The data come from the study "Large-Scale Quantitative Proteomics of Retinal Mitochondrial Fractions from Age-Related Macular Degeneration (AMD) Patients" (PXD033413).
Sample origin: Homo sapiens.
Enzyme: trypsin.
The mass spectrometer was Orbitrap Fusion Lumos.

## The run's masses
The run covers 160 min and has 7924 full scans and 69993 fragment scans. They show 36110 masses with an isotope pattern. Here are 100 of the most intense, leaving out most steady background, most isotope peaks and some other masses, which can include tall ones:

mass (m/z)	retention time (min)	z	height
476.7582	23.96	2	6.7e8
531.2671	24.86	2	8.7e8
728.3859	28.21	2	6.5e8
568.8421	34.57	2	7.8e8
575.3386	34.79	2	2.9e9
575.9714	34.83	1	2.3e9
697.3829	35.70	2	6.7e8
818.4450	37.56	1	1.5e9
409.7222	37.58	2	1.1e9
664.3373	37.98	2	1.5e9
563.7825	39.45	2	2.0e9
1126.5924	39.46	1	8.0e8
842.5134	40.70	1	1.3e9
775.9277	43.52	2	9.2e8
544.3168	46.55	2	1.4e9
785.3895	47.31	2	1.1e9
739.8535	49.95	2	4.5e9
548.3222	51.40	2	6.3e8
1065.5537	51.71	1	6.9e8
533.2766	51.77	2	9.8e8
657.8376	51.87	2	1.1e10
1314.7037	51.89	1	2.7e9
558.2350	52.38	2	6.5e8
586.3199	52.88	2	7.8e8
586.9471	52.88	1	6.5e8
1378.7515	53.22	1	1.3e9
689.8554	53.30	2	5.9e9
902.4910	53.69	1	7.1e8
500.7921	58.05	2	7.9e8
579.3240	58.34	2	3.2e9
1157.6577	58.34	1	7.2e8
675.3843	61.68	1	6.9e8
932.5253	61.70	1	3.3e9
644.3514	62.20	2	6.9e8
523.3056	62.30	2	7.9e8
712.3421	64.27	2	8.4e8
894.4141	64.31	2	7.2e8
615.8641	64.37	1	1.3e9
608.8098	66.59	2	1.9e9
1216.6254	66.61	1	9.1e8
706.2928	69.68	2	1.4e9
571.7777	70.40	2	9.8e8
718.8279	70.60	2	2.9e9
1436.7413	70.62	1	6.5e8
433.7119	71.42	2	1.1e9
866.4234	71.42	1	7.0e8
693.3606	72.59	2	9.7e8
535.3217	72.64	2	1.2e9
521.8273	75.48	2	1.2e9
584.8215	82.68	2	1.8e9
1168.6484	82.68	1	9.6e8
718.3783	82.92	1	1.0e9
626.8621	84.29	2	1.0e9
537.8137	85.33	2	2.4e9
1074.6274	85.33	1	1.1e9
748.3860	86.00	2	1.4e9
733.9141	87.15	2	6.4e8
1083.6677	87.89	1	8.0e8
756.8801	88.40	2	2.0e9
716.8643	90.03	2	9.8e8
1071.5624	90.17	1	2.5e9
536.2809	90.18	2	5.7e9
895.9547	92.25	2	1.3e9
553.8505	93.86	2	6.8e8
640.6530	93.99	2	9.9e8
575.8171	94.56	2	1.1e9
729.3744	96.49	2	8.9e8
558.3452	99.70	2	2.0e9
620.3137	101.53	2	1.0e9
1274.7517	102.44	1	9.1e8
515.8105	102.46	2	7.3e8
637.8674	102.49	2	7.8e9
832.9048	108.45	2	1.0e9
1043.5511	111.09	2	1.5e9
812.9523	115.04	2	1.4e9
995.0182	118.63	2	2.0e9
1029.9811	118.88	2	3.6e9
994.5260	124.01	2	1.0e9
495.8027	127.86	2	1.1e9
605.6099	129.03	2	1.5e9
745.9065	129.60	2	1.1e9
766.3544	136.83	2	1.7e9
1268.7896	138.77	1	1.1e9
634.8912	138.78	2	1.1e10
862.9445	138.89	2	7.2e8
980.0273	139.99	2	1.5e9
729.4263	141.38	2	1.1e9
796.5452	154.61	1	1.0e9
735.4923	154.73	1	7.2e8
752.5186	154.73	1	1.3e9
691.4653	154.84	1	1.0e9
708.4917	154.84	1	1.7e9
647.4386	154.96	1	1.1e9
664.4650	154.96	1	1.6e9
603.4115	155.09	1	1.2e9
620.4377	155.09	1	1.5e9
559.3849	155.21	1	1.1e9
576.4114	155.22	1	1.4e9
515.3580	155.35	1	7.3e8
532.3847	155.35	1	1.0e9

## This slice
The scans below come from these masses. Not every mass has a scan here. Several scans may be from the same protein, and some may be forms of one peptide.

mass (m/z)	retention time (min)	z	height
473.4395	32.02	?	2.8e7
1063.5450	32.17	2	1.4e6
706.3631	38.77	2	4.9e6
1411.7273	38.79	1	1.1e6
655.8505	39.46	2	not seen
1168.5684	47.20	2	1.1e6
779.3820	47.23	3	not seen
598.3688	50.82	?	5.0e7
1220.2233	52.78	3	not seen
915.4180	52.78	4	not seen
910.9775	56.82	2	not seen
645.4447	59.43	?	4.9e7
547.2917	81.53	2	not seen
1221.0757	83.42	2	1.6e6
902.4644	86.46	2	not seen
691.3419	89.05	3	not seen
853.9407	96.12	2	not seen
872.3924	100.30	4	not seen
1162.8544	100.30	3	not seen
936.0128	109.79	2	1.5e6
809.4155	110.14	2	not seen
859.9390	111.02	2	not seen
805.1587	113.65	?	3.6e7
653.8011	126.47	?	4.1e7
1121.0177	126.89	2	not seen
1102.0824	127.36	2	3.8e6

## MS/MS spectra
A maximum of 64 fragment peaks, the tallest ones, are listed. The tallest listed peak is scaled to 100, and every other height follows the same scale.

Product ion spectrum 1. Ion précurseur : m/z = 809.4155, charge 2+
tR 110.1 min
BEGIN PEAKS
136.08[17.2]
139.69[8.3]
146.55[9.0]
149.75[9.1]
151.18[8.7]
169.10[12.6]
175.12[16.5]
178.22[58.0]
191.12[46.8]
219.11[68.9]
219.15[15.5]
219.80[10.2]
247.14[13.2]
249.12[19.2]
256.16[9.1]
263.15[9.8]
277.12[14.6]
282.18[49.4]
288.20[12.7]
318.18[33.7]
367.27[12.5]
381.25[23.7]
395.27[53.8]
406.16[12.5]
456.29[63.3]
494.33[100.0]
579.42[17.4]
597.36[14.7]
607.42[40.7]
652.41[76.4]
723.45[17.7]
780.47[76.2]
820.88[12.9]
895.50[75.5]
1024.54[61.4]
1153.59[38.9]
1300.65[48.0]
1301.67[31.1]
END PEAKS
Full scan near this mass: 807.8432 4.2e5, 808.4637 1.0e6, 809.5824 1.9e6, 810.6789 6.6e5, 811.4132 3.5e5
Putative peptide: AFVFEEDGAPVPALR
Assignment confidence: high
Annotated peaks: {"internal-AP": 169.10, "y1": 175.12, "a2": 191.12, "b2": 219.11, "internal-FV-CO": 219.15, "internal-FV": 247.14, "internal-FE-CO": 249.12, "internal-FE": 277.12, "internal-PAL": 282.18, "y2": 288.20, "b3": 318.18, "internal-VPAL": 381.25, "internal-FEE": 406.16, "y4": 456.29, "y6": 652.41, "y7": 723.45, "y8": 780.47, "y9": 895.50, "y10": 1024.54, "y11": 1153.59, "y12": 1300.65}

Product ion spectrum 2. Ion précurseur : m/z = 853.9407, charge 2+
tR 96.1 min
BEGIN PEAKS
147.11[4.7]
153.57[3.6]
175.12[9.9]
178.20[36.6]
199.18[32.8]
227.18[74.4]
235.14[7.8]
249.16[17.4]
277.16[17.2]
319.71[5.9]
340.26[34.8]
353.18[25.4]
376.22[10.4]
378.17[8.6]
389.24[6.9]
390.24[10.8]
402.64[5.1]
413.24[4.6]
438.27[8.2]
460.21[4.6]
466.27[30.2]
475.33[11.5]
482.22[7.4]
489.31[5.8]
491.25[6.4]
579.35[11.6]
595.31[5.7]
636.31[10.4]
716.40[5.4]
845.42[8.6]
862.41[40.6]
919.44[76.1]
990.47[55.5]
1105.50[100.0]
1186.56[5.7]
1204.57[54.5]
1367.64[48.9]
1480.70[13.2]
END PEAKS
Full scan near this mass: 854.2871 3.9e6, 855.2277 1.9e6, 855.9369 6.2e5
Putative peptide: LLLYVDAGPETMTQR
Assignment confidence: high
Annotated peaks: {"y1": 175.12, "a2": 199.18, "b2": 227.18, "internal-LY-CO": 249.16, "internal-LY": 277.16, "b3": 340.26, "internal-LYV": 376.22, "internal-YVD": 378.17, "internal-LLY": 390.24, "internal-LLYV": 489.31, "internal-LYVD": 491.25, "y5": 636.31, "p-NH3(2+)": 845.42, "y7": 862.41, "y8": 919.44, "y9": 990.47, "y10": 1105.50, "y11-H2O": 1186.56, "y11": 1204.57, "y12": 1367.64, "y13": 1480.70}

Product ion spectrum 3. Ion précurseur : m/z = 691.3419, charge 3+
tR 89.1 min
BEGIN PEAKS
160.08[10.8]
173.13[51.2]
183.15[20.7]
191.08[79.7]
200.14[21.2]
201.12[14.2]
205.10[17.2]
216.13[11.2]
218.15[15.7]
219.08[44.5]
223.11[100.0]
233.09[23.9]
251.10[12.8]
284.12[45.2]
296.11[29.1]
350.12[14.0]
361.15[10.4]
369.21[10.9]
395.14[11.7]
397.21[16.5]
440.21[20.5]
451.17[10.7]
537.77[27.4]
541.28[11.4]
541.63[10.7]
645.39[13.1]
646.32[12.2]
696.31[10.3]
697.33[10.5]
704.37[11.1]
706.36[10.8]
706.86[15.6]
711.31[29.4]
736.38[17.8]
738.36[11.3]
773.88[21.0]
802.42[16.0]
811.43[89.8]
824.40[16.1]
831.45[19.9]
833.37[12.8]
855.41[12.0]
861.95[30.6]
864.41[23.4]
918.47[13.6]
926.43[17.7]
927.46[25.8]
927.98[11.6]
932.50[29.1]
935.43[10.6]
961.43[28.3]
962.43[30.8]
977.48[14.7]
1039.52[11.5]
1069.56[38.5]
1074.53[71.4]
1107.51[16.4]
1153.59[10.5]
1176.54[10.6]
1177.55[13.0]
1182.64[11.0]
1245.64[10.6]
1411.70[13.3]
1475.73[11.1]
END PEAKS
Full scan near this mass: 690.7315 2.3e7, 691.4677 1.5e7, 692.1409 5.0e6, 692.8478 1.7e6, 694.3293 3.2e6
Putative peptide: SMMTPINDLHTADSLNLAK
Assignment confidence: high
Annotated peaks: {"a2": 191.08, "y2-H2O": 200.14, "y2-NH3": 201.12, "y2": 218.15, "b2": 219.08, "b3": 350.12, "internal-PIND": 440.21, "b4": 451.17, "y6": 645.39, "y13(2+)": 706.36, "y13(2+) M+1": 706.86, "y15-H2O(2+)": 802.42, "y15(2+)": 811.43, "y8": 831.45, "y16(2+)": 861.95, "y17-H2O(2+)": 918.47, "y17(2+)": 927.46, "y9": 932.50, "y10": 1069.56, "y11": 1182.64, "y13": 1411.70}

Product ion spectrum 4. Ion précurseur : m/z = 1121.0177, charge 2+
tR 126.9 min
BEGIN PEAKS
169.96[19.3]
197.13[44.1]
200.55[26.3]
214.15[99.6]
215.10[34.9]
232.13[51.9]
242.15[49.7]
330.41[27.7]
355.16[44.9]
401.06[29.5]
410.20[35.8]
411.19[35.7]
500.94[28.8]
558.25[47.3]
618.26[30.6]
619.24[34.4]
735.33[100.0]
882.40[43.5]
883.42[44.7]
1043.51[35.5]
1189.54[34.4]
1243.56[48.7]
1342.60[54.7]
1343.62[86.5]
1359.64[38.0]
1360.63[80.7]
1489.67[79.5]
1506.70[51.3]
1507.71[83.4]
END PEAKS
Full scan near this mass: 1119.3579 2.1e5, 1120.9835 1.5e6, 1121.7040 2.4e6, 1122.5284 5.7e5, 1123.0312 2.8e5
Putative peptide: QIADFMASTSHAVFPTSSMNV
Assignment confidence: fairly high
Annotated peaks: {"a2": 214.15, "y2-NH3": 215.10, "y2": 232.13, "b2": 242.15, "b4-H2O": 410.20, "b4-NH3": 411.19, "b5-NH3": 558.25, "y7": 735.33, "y8": 882.40, "b13-NH3": 1342.60, "b13": 1359.64, "y13-NH3": 1360.63, "b14-NH3": 1489.67, "b14": 1506.70, "b14 M+1": 1507.71}

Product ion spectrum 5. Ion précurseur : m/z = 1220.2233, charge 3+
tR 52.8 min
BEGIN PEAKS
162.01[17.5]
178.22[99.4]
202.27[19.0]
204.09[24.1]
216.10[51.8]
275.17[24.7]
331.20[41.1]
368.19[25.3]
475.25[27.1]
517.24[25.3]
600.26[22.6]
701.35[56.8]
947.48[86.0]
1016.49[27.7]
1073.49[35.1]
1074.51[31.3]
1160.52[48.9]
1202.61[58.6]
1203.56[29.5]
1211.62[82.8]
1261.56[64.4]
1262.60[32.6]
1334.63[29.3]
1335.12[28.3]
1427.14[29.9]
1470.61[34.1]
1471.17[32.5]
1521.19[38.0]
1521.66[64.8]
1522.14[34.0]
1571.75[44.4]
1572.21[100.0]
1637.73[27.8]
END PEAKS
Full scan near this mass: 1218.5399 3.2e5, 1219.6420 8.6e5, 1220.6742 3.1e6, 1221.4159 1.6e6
Putative peptide: GLSQMTTSADTDVDTSKDKTESVTSGPMSPEGSPSK
Assignment confidence: fairly high
Annotated peaks: {"y3": 331.20, "b4-H2O": 368.19, "y5": 475.25, "b5": 517.24, "y7": 701.35, "y10": 1016.49, "y11": 1073.49, "y12": 1160.52, "y13": 1261.56, "y28(2+)": 1427.14, "b29-NH3(2+)": 1471.17, "y30(2+)": 1521.19}

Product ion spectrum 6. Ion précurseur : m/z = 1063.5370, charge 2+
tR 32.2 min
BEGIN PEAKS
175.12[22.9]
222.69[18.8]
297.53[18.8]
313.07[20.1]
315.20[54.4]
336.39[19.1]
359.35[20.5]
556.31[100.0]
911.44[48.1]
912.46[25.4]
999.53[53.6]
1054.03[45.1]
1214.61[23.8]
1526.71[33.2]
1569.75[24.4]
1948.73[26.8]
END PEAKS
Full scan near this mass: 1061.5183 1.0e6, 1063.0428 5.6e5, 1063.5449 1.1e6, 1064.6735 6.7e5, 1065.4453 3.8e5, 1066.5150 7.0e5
Putative peptide: KLELDGEKETAPEEPGSPAK picked at isotope +1
Assignment confidence: low
Annotated peaks: {"y3": 315.20, "y6": 556.31, "y9": 911.44, "p-H2O(2+)": 1054.03, "b11": 1214.61, "y15": 1526.71, "b14": 1569.75}

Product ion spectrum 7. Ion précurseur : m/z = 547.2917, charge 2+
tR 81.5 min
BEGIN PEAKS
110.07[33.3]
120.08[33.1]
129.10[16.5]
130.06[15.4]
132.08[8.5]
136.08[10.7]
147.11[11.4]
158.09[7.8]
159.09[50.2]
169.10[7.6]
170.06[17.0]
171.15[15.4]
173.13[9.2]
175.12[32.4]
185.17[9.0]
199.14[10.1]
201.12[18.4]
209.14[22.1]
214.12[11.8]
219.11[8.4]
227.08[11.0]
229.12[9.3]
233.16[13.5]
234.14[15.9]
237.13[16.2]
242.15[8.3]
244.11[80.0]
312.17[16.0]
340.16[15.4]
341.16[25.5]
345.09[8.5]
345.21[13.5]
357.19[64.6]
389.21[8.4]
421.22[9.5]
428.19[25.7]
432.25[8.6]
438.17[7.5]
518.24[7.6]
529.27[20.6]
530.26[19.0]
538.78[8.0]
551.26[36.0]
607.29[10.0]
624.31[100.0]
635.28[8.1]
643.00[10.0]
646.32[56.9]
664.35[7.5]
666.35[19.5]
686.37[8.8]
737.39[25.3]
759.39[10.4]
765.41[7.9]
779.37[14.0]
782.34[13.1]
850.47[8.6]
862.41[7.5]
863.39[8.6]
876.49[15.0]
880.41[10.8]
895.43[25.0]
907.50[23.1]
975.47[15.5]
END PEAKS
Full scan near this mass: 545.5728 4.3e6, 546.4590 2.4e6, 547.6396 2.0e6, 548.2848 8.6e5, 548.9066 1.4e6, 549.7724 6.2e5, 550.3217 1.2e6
Putative peptide: WGLLPVSHNA
Assignment confidence: high
Annotated peaks: {"imm H": 110.07, "imm W": 159.09, "b2": 244.11, "y3": 341.16, "b3": 357.19, "internal-PVSH": 421.22, "y4": 428.19, "p-NH3(2+)": 538.78, "y6": 624.31, "y7": 737.39, "y8": 850.47, "y9": 907.50}

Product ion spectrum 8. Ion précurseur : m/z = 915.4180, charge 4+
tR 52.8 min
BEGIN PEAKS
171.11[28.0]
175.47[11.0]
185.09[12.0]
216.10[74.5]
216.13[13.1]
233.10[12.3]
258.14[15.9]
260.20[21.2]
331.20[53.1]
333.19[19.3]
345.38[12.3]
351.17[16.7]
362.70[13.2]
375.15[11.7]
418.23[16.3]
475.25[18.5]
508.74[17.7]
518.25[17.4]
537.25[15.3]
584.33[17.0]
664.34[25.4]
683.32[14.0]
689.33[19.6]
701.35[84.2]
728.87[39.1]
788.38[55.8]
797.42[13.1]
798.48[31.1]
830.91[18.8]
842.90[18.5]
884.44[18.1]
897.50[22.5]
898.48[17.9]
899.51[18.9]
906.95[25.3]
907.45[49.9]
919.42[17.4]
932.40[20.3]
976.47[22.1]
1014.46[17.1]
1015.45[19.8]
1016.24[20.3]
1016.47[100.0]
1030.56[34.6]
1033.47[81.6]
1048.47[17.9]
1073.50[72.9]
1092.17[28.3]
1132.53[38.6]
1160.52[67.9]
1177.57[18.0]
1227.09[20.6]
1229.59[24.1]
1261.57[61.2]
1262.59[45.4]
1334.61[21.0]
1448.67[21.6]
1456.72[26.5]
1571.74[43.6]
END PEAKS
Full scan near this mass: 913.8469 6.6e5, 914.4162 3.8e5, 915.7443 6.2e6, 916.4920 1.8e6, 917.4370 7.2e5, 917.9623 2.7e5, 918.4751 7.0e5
Same neutral mass as scan 5, at another charge and at about the same time. The peaks in common include that scan's y3, y5, y7, y10, y11, y12 and y13.
Putative peptide: GLSQMTTSADTDVDTSKDKTESVTSGPMSPEGSPSK
Assignment confidence: fairly high
Annotated peaks: {"b2": 171.11, "internal-SP": 185.09, "internal-SQ": 216.10, "y2-H2O": 216.13, "internal-MT": 233.10, "b3": 258.14, "y3": 331.20, "y7(2+)": 351.17, "internal-TSAD": 375.15, "y4": 418.23, "y5": 475.25, "y10(2+)": 508.74, "y11(2+)": 537.25, "y7": 701.35, "y8": 788.38, "y9": 919.42, "y30(3+)": 1014.46, "y10": 1016.47, "b20-NH3(2+)": 1033.47, "y11": 1073.50, "y12": 1160.52, "y13": 1261.57, "y31(2+)": 1571.74}

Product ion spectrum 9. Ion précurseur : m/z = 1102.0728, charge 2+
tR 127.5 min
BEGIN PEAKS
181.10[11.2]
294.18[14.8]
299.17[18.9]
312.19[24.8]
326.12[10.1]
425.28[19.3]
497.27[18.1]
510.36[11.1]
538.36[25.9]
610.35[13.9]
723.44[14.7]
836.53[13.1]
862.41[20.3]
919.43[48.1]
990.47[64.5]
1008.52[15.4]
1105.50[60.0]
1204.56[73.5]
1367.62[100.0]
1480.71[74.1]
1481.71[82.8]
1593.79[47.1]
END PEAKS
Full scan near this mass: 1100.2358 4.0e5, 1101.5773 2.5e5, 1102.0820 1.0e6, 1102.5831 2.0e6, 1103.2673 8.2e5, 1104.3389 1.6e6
Compared with scan 2, this peptide measures about 496.26 Da heavier. Shared peaks include that scan's y7, y8, y9, y10, y11, y12 and y13. Shifted by that mass: scan 2's b2 to 723.44 (b7 here), b3 to 836.53 (b8 here).
Putative peptide: IGQPTLLLYVDAGPETMTQR
Assignment confidence: high
Annotated peaks: {"internal-PTL-H2O": 294.18, "b3": 299.17, "internal-PTL": 312.19, "internal-PTLL": 425.28, "b5": 497.27, "internal-PTLLL": 538.36, "b6": 610.35, "b7": 723.44, "b8": 836.53, "y7": 862.41, "y8": 919.43, "y9": 990.47, "y18-NH3(2+)": 1008.52, "y10": 1105.50, "y11": 1204.56, "y12": 1367.62, "y13": 1480.71, "y13 M+1": 1481.71, "y14": 1593.79}

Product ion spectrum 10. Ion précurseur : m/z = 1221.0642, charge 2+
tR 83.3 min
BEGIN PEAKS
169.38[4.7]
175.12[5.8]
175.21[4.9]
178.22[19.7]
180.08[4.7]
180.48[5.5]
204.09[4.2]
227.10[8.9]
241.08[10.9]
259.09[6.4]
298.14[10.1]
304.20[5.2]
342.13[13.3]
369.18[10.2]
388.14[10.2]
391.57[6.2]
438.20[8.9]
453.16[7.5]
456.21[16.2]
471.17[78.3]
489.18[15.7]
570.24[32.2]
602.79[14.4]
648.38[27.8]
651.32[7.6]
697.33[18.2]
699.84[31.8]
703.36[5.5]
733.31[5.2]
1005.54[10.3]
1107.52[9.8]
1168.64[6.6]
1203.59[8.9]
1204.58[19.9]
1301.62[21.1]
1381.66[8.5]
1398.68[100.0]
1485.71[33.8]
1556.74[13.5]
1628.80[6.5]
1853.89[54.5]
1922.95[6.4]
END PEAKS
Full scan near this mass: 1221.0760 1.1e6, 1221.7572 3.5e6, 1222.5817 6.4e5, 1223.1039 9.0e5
Putative peptide: [+42.0106]-SEETVPEAASPPPPQGQPYFDR
Assignment confidence: high
Annotated peaks: {"y1": 175.12, "internal-PE": 227.10, "b2-H2O": 241.08, "b2": 259.09, "internal-PEA": 298.14, "internal-PEAA": 369.18, "b3": 388.14, "internal-PEAAS": 456.21, "b4-H2O": 471.17, "b4": 489.18, "b5-H2O": 570.24, "y11(2+)": 651.32, "y5": 697.33, "y12(2+)": 699.84, "y9": 1107.52, "y10": 1204.58, "y11": 1301.62, "y12-NH3": 1381.66, "y12": 1398.68, "y13": 1485.71, "y14": 1556.74, "y17": 1853.89}

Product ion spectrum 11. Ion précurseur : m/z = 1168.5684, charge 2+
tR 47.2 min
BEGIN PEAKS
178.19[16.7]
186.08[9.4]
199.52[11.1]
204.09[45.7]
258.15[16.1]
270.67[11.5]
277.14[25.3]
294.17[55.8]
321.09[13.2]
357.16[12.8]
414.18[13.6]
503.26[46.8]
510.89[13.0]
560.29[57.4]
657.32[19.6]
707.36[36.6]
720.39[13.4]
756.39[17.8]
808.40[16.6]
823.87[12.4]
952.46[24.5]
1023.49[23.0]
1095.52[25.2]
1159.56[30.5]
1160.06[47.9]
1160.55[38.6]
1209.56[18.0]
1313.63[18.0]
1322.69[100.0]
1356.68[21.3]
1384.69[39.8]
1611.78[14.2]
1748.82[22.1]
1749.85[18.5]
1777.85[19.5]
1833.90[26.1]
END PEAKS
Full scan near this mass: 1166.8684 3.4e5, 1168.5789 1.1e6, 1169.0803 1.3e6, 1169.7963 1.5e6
Putative peptide: HRPHEVGSVQWAGSTFGPMQK
Assignment confidence: high
Annotated peaks: {"y2-NH3": 258.15, "b2-NH3": 277.14, "b2": 294.17, "internal-PMQ": 357.16, "internal-GPMQ": 414.18, "y4": 503.26, "y5": 560.29, "b5": 657.32, "y6": 707.36, "b6": 756.39, "y7": 808.40, "y9": 952.46, "y10": 1023.49, "b20(2+)": 1095.52, "p-H2O(2+)": 1159.56, "p-NH3(2+)": 1160.06, "y11": 1209.56, "b11": 1313.63, "b12": 1384.69, "b15-H2O": 1611.78, "b17": 1833.90}

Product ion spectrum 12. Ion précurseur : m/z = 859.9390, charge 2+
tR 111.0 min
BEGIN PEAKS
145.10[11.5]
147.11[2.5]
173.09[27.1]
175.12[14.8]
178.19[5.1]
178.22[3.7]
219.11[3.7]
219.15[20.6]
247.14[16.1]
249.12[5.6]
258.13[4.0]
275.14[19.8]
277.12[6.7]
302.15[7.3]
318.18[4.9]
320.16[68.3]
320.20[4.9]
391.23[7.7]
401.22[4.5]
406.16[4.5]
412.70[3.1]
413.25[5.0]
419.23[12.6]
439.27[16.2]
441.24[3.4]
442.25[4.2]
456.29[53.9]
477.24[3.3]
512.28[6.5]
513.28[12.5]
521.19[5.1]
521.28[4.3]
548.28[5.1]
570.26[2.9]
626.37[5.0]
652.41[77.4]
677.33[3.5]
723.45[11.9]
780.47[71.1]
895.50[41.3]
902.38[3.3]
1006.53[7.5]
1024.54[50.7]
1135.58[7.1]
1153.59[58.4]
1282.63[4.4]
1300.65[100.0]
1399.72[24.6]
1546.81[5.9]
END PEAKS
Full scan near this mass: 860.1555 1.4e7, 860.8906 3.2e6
Relative to scan 1, this peptide measures about 101.05 Da heavier. The peaks in common include scan 1's y4, y6, y7, y8, y9, y10, y11 and y12. Moved by the same mass: scan 1's b2 to 320.16 (b3 here), b3 to 419.23 (b4 here).
Putative peptide: TAFVFEEDGAPVPALR
Assignment confidence: high
Annotated peaks: {"a2": 145.10, "b2": 173.09, "y1": 175.12, "internal-AF": 219.11, "internal-FV-CO": 219.15, "internal-FV": 247.14, "internal-FE-CO": 249.12, "internal-FE": 277.12, "b3-H2O": 302.15, "internal-AFV": 318.18, "b3": 320.16, "a4": 391.23, "b4-H2O": 401.22, "internal-FEE": 406.16, "b4": 419.23, "y4-NH3": 439.27, "y4": 456.29, "internal-FEED": 521.19, "b5-H2O": 548.28, "y6": 652.41, "b6-H2O": 677.33, "y7": 723.45, "y8": 780.47, "y9": 895.50, "y10-H2O": 1006.53, "y10": 1024.54, "y11-H2O": 1135.58, "y11": 1153.59, "y12": 1300.65, "y13": 1399.72}

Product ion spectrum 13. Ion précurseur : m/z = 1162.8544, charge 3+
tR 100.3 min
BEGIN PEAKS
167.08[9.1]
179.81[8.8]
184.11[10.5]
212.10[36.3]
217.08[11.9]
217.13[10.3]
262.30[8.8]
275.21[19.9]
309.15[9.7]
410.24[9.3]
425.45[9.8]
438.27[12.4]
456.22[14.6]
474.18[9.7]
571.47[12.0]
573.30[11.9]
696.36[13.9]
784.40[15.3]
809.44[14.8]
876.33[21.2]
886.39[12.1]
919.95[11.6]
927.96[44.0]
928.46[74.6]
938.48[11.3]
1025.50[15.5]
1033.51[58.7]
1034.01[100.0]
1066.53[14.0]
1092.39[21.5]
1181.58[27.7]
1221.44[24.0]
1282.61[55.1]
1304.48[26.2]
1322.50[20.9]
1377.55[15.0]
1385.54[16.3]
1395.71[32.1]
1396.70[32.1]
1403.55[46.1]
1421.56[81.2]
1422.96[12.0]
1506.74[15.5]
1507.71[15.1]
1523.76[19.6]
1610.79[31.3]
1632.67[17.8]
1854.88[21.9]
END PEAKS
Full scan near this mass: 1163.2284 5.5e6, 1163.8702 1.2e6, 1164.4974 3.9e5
Putative peptide: GDEDTKDDSEETVPNPFSQLTDQELEEYKK
Assignment confidence: high
Annotated peaks: {"internal-PN-CO": 184.11, "internal-PN": 212.10, "internal-DT": 217.08, "y2": 275.21, "y3": 438.27, "internal-PNPF": 456.22, "internal-TDQE": 474.18, "internal-PFSQL": 573.30, "y5": 696.36, "y6": 809.44, "b8": 876.33, "y15(2+)": 927.96, "y15(2+) M+1": 928.46, "y7": 938.48, "y17(2+)": 1033.51, "y17(2+) M+1": 1034.01, "y8": 1066.53, "b10": 1092.39, "y9": 1181.58, "b11": 1221.44, "y10": 1282.61, "b12-H2O": 1304.48, "b12": 1322.50, "y11": 1395.71, "y11 M+1": 1396.70, "b13-H2O": 1403.55, "b13": 1421.56, "y12-NH3": 1506.74, "y12": 1523.76, "y13": 1610.79, "b15": 1632.67, "y15": 1854.88}

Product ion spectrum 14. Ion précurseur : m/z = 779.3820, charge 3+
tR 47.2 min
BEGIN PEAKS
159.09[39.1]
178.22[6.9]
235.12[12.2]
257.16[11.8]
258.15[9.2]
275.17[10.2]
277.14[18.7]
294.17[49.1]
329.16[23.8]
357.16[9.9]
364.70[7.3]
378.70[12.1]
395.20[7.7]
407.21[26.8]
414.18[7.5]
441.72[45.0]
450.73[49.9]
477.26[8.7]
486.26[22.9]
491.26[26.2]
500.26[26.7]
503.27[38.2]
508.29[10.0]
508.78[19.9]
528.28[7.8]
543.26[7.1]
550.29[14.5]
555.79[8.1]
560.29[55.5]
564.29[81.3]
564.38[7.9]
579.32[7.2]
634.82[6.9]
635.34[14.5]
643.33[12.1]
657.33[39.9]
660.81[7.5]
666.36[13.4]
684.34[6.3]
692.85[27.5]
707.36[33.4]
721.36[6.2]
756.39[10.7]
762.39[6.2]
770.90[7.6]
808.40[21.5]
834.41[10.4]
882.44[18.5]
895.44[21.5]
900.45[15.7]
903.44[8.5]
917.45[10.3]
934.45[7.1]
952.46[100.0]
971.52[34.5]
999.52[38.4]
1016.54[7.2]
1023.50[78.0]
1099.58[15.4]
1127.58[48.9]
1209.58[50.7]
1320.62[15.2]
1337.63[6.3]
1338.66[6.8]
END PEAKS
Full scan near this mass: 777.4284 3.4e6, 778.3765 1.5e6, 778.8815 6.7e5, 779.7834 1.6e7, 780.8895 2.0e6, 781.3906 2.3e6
Same neutral mass as scan 11, at another charge and at about the same time. Shared peaks include that scan's b6, y4, y5, y6, y7, y9, y10 and y11.
Putative peptide: HRPHEVGSVQWAGSTFGPMQK
Assignment confidence: high
Annotated peaks: {"imm W": 159.09, "internal-PH": 235.12, "y2-H2O": 257.16, "y2-NH3": 258.15, "y2": 275.17, "b2-NH3": 277.14, "b2": 294.17, "b5(2+)": 329.16, "internal-PMQ": 357.16, "b6(2+)": 378.70, "b7(2+)": 407.21, "b8-H2O(2+)": 441.72, "b8(2+)": 450.73, "b9-H2O(2+)": 491.26, "b9(2+)": 500.26, "y4": 503.27, "b4": 528.28, "y5-NH3": 543.26, "y5": 560.29, "b10(2+)": 564.29, "b5": 657.33, "y12-NH3(2+)": 660.81, "b12-NH3(2+)": 684.34, "b12(2+)": 692.85, "y6": 707.36, "b13(2+)": 721.36, "b6": 756.39, "y7": 808.40, "b8-H2O": 882.44, "y8": 895.44, "b8": 900.45, "b17(2+)": 917.45, "y9-H2O": 934.45, "y9": 952.46, "a9": 971.52, "b9": 999.52, "y10": 1023.50, "a10": 1099.58, "b10": 1127.58, "y11": 1209.58, "y12-NH3": 1320.62, "y12": 1337.63}

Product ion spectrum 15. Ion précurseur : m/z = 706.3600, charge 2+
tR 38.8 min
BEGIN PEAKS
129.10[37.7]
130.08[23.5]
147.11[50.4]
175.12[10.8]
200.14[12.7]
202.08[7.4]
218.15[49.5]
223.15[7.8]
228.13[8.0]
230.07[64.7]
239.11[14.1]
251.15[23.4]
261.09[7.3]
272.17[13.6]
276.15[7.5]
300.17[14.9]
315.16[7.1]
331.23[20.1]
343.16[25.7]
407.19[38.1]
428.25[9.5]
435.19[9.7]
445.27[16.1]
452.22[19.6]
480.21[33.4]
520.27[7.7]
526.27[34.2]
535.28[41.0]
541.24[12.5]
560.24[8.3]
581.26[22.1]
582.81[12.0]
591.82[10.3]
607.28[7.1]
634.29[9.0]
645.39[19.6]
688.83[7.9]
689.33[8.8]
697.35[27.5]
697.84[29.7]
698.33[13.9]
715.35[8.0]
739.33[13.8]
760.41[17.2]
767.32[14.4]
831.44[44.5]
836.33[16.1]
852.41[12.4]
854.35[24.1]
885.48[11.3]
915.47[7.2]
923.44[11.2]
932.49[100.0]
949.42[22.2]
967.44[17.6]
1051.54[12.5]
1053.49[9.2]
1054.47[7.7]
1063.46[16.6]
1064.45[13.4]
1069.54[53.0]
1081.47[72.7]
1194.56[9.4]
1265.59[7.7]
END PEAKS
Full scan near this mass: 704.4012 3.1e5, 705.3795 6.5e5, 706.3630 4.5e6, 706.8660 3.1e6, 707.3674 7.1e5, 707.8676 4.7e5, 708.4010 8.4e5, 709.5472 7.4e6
Against scan 3, the neutral mass is about 660.30 Da lighter. Recurring here: that scan's y2, y6, y8, y9 and y10.
Putative peptide: NDLHTADSLNLAK
Assignment confidence: high
Annotated peaks: {"y1-H2O": 129.10, "y1-NH3": 130.08, "y1": 147.11, "y2-H2O": 200.14, "a2": 202.08, "y2": 218.15, "internal-LH-CO": 223.15, "internal-LN": 228.13, "b2": 230.07, "internal-HT": 239.11, "internal-LH": 251.15, "a3": 315.16, "y3": 331.23, "b3": 343.16, "y4-NH3": 428.25, "y4": 445.27, "a4": 452.22, "b4": 480.21, "y10-H2O(2+)": 526.27, "y10(2+)": 535.28, "b10(2+)": 541.24, "b5": 581.26, "y11-H2O(2+)": 582.81, "y11(2+)": 591.82, "b6-H2O": 634.29, "y6": 645.39, "p-H2O(2+)": 697.35, "p-NH3(2+)": 697.84, "a7": 739.33, "y7": 760.41, "b7": 767.32, "y8": 831.44, "b8": 854.35, "y9-NH3": 915.47, "y9": 932.49, "b9-H2O": 949.42, "b9": 967.44, "y10-H2O": 1051.54, "b10-H2O": 1063.46, "b10-NH3": 1064.45, "y10": 1069.54, "b10": 1081.47, "b11": 1194.56, "b12": 1265.59}

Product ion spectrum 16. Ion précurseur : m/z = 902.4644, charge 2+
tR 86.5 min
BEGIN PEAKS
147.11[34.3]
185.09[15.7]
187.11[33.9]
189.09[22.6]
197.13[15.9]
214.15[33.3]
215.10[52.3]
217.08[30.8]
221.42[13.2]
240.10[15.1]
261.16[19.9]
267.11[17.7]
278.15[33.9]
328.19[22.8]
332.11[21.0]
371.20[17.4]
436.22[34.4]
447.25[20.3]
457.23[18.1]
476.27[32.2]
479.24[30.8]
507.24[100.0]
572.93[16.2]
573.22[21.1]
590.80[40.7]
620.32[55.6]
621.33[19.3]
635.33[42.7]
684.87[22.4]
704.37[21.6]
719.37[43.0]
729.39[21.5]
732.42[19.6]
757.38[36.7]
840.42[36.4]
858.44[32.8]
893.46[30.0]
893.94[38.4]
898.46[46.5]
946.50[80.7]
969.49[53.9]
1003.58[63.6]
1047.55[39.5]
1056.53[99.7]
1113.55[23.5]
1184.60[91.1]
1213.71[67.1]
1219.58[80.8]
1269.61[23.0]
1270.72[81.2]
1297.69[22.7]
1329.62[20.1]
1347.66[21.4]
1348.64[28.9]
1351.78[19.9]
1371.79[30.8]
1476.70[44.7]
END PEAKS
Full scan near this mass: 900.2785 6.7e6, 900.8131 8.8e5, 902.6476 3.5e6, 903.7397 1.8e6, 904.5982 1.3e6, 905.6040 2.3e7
Putative peptide: C[+39.9949]IIHLHTPATAAVSAMK
Assignment confidence: medium
Annotated peaks: {"y1": 147.11, "y2": 278.15, "internal-TPAT": 371.20, "y4": 436.22, "a4": 479.24, "b4": 507.24, "b11-H2O(2+)": 590.80, "b5": 620.32, "b12(2+)": 635.33, "b13(2+)": 684.87, "b14-H2O(2+)": 719.37, "b6": 757.38, "b7-H2O": 840.42, "b7": 858.44, "p-H2O(2+)": 893.46, "p-NH3(2+)": 893.94, "y10": 946.50, "y11": 1047.55, "y12": 1184.60, "y13": 1297.69}

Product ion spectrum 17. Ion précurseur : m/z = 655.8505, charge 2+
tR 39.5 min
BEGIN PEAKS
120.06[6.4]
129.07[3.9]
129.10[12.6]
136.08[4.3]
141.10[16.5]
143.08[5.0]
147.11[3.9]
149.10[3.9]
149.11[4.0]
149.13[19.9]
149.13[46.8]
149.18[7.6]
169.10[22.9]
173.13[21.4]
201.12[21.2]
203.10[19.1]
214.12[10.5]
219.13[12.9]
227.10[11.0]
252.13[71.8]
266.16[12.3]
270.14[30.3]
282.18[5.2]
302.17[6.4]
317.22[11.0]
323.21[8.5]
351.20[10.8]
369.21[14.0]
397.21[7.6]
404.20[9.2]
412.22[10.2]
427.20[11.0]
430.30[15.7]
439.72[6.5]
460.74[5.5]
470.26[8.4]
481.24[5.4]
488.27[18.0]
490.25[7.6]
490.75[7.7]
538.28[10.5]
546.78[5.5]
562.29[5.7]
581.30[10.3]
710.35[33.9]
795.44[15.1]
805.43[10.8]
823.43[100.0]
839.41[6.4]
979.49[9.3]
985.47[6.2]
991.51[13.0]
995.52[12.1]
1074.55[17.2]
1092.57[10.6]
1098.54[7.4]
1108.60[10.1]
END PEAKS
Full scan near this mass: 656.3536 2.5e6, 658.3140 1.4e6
Putative peptide: HKSEVEIPATVT
Assignment confidence: high
Annotated peaks: {"y1": 120.06, "y2-H2O": 201.12, "y2": 219.13, "internal-PAT-H2O": 252.13, "b2": 266.16, "internal-PAT": 270.14, "internal-IPA": 282.18, "y3-H2O": 302.17, "internal-PATV": 369.21, "b7(2+)": 412.22, "b8(2+)": 460.74, "y5-H2O": 470.26, "y5": 488.27, "b10-NH3(2+)": 538.28, "b10(2+)": 546.78, "b5": 581.30, "b6": 710.35, "a7": 795.44, "b7-H2O": 805.43, "b7": 823.43, "b10-H2O": 1074.55, "b10": 1092.57}

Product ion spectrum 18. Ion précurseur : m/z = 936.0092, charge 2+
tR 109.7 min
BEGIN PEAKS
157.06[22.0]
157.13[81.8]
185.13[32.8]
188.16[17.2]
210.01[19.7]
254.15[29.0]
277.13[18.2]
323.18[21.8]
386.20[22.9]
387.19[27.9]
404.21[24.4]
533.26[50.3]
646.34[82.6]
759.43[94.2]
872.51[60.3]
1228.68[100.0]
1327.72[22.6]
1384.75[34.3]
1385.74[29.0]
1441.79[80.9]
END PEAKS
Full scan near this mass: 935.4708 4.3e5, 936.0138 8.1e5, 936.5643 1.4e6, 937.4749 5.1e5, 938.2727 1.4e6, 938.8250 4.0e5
Putative peptide: ALSSAGGVENLILLEQEK
Assignment confidence: high
Annotated peaks: {"a2": 157.13, "b2": 185.13, "b3-H2O": 254.15, "y3-H2O": 386.20, "y3-NH3": 387.19, "y3": 404.21, "y4": 533.26, "y5": 646.34, "y6": 759.43, "y7": 872.51, "y10": 1228.68, "y12": 1384.75, "y13": 1441.79}

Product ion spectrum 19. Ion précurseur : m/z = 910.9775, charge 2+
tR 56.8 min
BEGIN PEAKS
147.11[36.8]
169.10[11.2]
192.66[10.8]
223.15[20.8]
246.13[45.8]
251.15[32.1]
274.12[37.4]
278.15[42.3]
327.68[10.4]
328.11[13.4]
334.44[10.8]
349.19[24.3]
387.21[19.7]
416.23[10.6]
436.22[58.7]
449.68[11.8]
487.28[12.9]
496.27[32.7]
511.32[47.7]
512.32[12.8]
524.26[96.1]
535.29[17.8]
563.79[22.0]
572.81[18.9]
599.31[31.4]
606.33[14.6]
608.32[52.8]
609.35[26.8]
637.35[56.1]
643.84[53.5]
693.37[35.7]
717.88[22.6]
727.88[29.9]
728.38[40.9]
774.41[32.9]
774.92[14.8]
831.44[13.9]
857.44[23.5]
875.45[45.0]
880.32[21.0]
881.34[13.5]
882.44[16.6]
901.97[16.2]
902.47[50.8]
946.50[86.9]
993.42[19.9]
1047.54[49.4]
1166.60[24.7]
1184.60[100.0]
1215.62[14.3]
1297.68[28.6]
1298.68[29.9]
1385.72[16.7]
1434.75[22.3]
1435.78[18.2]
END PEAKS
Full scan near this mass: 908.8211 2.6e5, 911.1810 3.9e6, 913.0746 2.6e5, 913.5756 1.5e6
Putative peptide: C[+57.0215]IIHLHTPATAAVSAMK
Assignment confidence: high
Annotated peaks: {"y1": 147.11, "internal-PA": 169.10, "internal-IH-CO": 223.15, "a2": 246.13, "internal-IH": 251.15, "b2": 274.12, "y2": 278.15, "y3": 349.19, "b3": 387.21, "y4": 436.22, "a4": 496.27, "b4": 524.26, "y5": 535.29, "b10-H2O(2+)": 563.79, "b10(2+)": 572.81, "b11-H2O(2+)": 599.31, "y6": 606.33, "b11(2+)": 608.32, "a5": 609.35, "b5": 637.35, "b12(2+)": 643.84, "b13(2+)": 693.37, "y14(2+)": 717.88, "b14-H2O(2+)": 727.88, "b14-H2O(2+) M+1": 728.38, "b6": 774.41, "y9-H2O": 831.44, "b7-H2O": 857.44, "b7": 875.45, "p-H2O(2+)": 901.97, "p-NH3(2+)": 902.47, "y10": 946.50, "y11": 1047.54, "y12-H2O": 1166.60, "y12": 1184.60, "b11": 1215.62, "y13": 1297.68, "y13 M+1": 1298.68, "b13": 1385.72, "y14": 1434.75}

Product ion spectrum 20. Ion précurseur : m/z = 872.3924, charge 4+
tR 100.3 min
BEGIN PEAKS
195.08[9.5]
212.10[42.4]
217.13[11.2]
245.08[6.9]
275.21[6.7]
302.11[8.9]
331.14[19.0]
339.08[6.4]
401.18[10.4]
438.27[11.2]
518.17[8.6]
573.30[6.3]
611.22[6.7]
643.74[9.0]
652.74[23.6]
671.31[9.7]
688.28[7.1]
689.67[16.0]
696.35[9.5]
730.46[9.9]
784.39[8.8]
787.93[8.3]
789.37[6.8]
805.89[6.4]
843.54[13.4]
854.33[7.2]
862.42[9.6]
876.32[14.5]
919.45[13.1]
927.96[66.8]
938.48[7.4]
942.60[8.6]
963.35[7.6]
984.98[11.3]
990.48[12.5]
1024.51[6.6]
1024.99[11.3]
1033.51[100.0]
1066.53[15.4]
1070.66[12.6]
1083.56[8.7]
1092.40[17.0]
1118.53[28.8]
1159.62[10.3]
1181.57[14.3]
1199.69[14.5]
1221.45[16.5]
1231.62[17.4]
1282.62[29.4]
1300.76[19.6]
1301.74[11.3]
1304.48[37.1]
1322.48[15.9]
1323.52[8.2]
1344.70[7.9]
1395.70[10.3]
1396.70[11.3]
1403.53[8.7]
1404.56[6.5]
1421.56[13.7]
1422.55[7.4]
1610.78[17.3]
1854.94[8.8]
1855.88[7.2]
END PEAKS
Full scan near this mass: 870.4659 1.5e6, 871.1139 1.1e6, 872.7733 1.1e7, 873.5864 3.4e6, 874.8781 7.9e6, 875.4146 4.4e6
The same neutral mass as scan 13, at another charge and at about the same time. The peaks in common include that scan's y7, y8, y9, y10, y11, y13, y15(2+) and y17(2+).
Putative peptide: GDEDTKDDSEETVPNPFSQLTDQELEEYKK
Assignment confidence: high
Annotated peaks: {"internal-PN": 212.10, "internal-DE": 245.08, "y2": 275.21, "y3": 438.27, "b5": 518.17, "internal-PFSQL": 573.30, "b11(2+)": 611.22, "b12-H2O(2+)": 652.74, "internal-PNPFSQ": 671.31, "y5": 696.35, "y13(2+)": 805.89, "b8": 876.32, "y15-NH3(2+)": 919.45, "y15(2+)": 927.96, "y7": 938.48, "b9": 963.35, "y16(2+)": 984.98, "y25(3+)": 990.48, "y17-H2O(2+)": 1024.51, "y17-NH3(2+)": 1024.99, "y17(2+)": 1033.51, "y8": 1066.53, "b10": 1092.40, "y9": 1181.57, "b11": 1221.45, "y10": 1282.62, "b12-H2O": 1304.48, "b12": 1322.48, "y11": 1395.70, "y11 M+1": 1396.70, "b13-H2O": 1403.53, "b13": 1421.56, "y13": 1610.78, "y15": 1854.94}

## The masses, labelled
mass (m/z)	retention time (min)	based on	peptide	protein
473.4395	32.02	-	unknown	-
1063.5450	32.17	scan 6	KLELDGEKETAPEEPGSPAK picked at isotope +1 (uncertain)	ADD2, if the peptide is right
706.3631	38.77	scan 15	NDLHTADSLNLAK	ADD2
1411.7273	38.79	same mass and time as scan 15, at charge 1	NDLHTADSLNLAK	ADD2
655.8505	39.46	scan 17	HKSEVEIPATVT	ADD2
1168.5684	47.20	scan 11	HRPHEVGSVQWAGSTFGPMQK	ADD2
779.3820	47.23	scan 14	HRPHEVGSVQWAGSTFGPMQK	ADD2
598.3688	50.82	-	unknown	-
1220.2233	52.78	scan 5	GLSQMTTSADTDVDTSKDKTESVTSGPMSPEGSPSK	ADD2
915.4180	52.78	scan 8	GLSQMTTSADTDVDTSKDKTESVTSGPMSPEGSPSK	ADD2
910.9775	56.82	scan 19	C[+57.0215]IIHLHTPATAAVSAMK	ADD2
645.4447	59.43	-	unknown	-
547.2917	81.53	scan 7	WGLLPVSHNA	ADD2
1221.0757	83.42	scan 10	[+42.0106]-SEETVPEAASPPPPQGQPYFDR	ADD2
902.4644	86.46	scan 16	C[+39.9949]IIHLHTPATAAVSAMK (uncertain)	ADD2, if the peptide is right
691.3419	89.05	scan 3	SMMTPINDLHTADSLNLAK	ADD2
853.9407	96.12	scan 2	LLLYVDAGPETMTQR	AK1
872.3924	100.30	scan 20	GDEDTKDDSEETVPNPFSQLTDQELEEYKK	ADD2
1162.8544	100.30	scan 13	GDEDTKDDSEETVPNPFSQLTDQELEEYKK	ADD2
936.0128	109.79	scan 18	ALSSAGGVENLILLEQEK	ADD2
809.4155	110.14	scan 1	AFVFEEDGAPVPALR	ADD2
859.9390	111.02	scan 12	TAFVFEEDGAPVPALR	ADD2
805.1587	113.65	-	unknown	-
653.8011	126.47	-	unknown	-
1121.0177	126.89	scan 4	QIADFMASTSHAVFPTSSMNV	ADD2
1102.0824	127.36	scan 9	IGQPTLLLYVDAGPETMTQR	AK1

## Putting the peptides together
- Scans 1, 3, 4, 5, 7, 8, 10, 11, 12, 13, 14, 15, 17, 18, 19 and 20: 13 peptides of Beta-adducin (ADD2, P35612). These scans cover residues 2-23, 89-128, 224-250, 319-357, 394-420, 541-570 and 665-700 of its 726 residues. Scans 6 and 16 may belong here too.
- Scans 2 and 9: 2 peptides of Adenylate kinase isoenzyme 1 (AK1, P00568). These scans cover residues 109-128 of its 194 residues.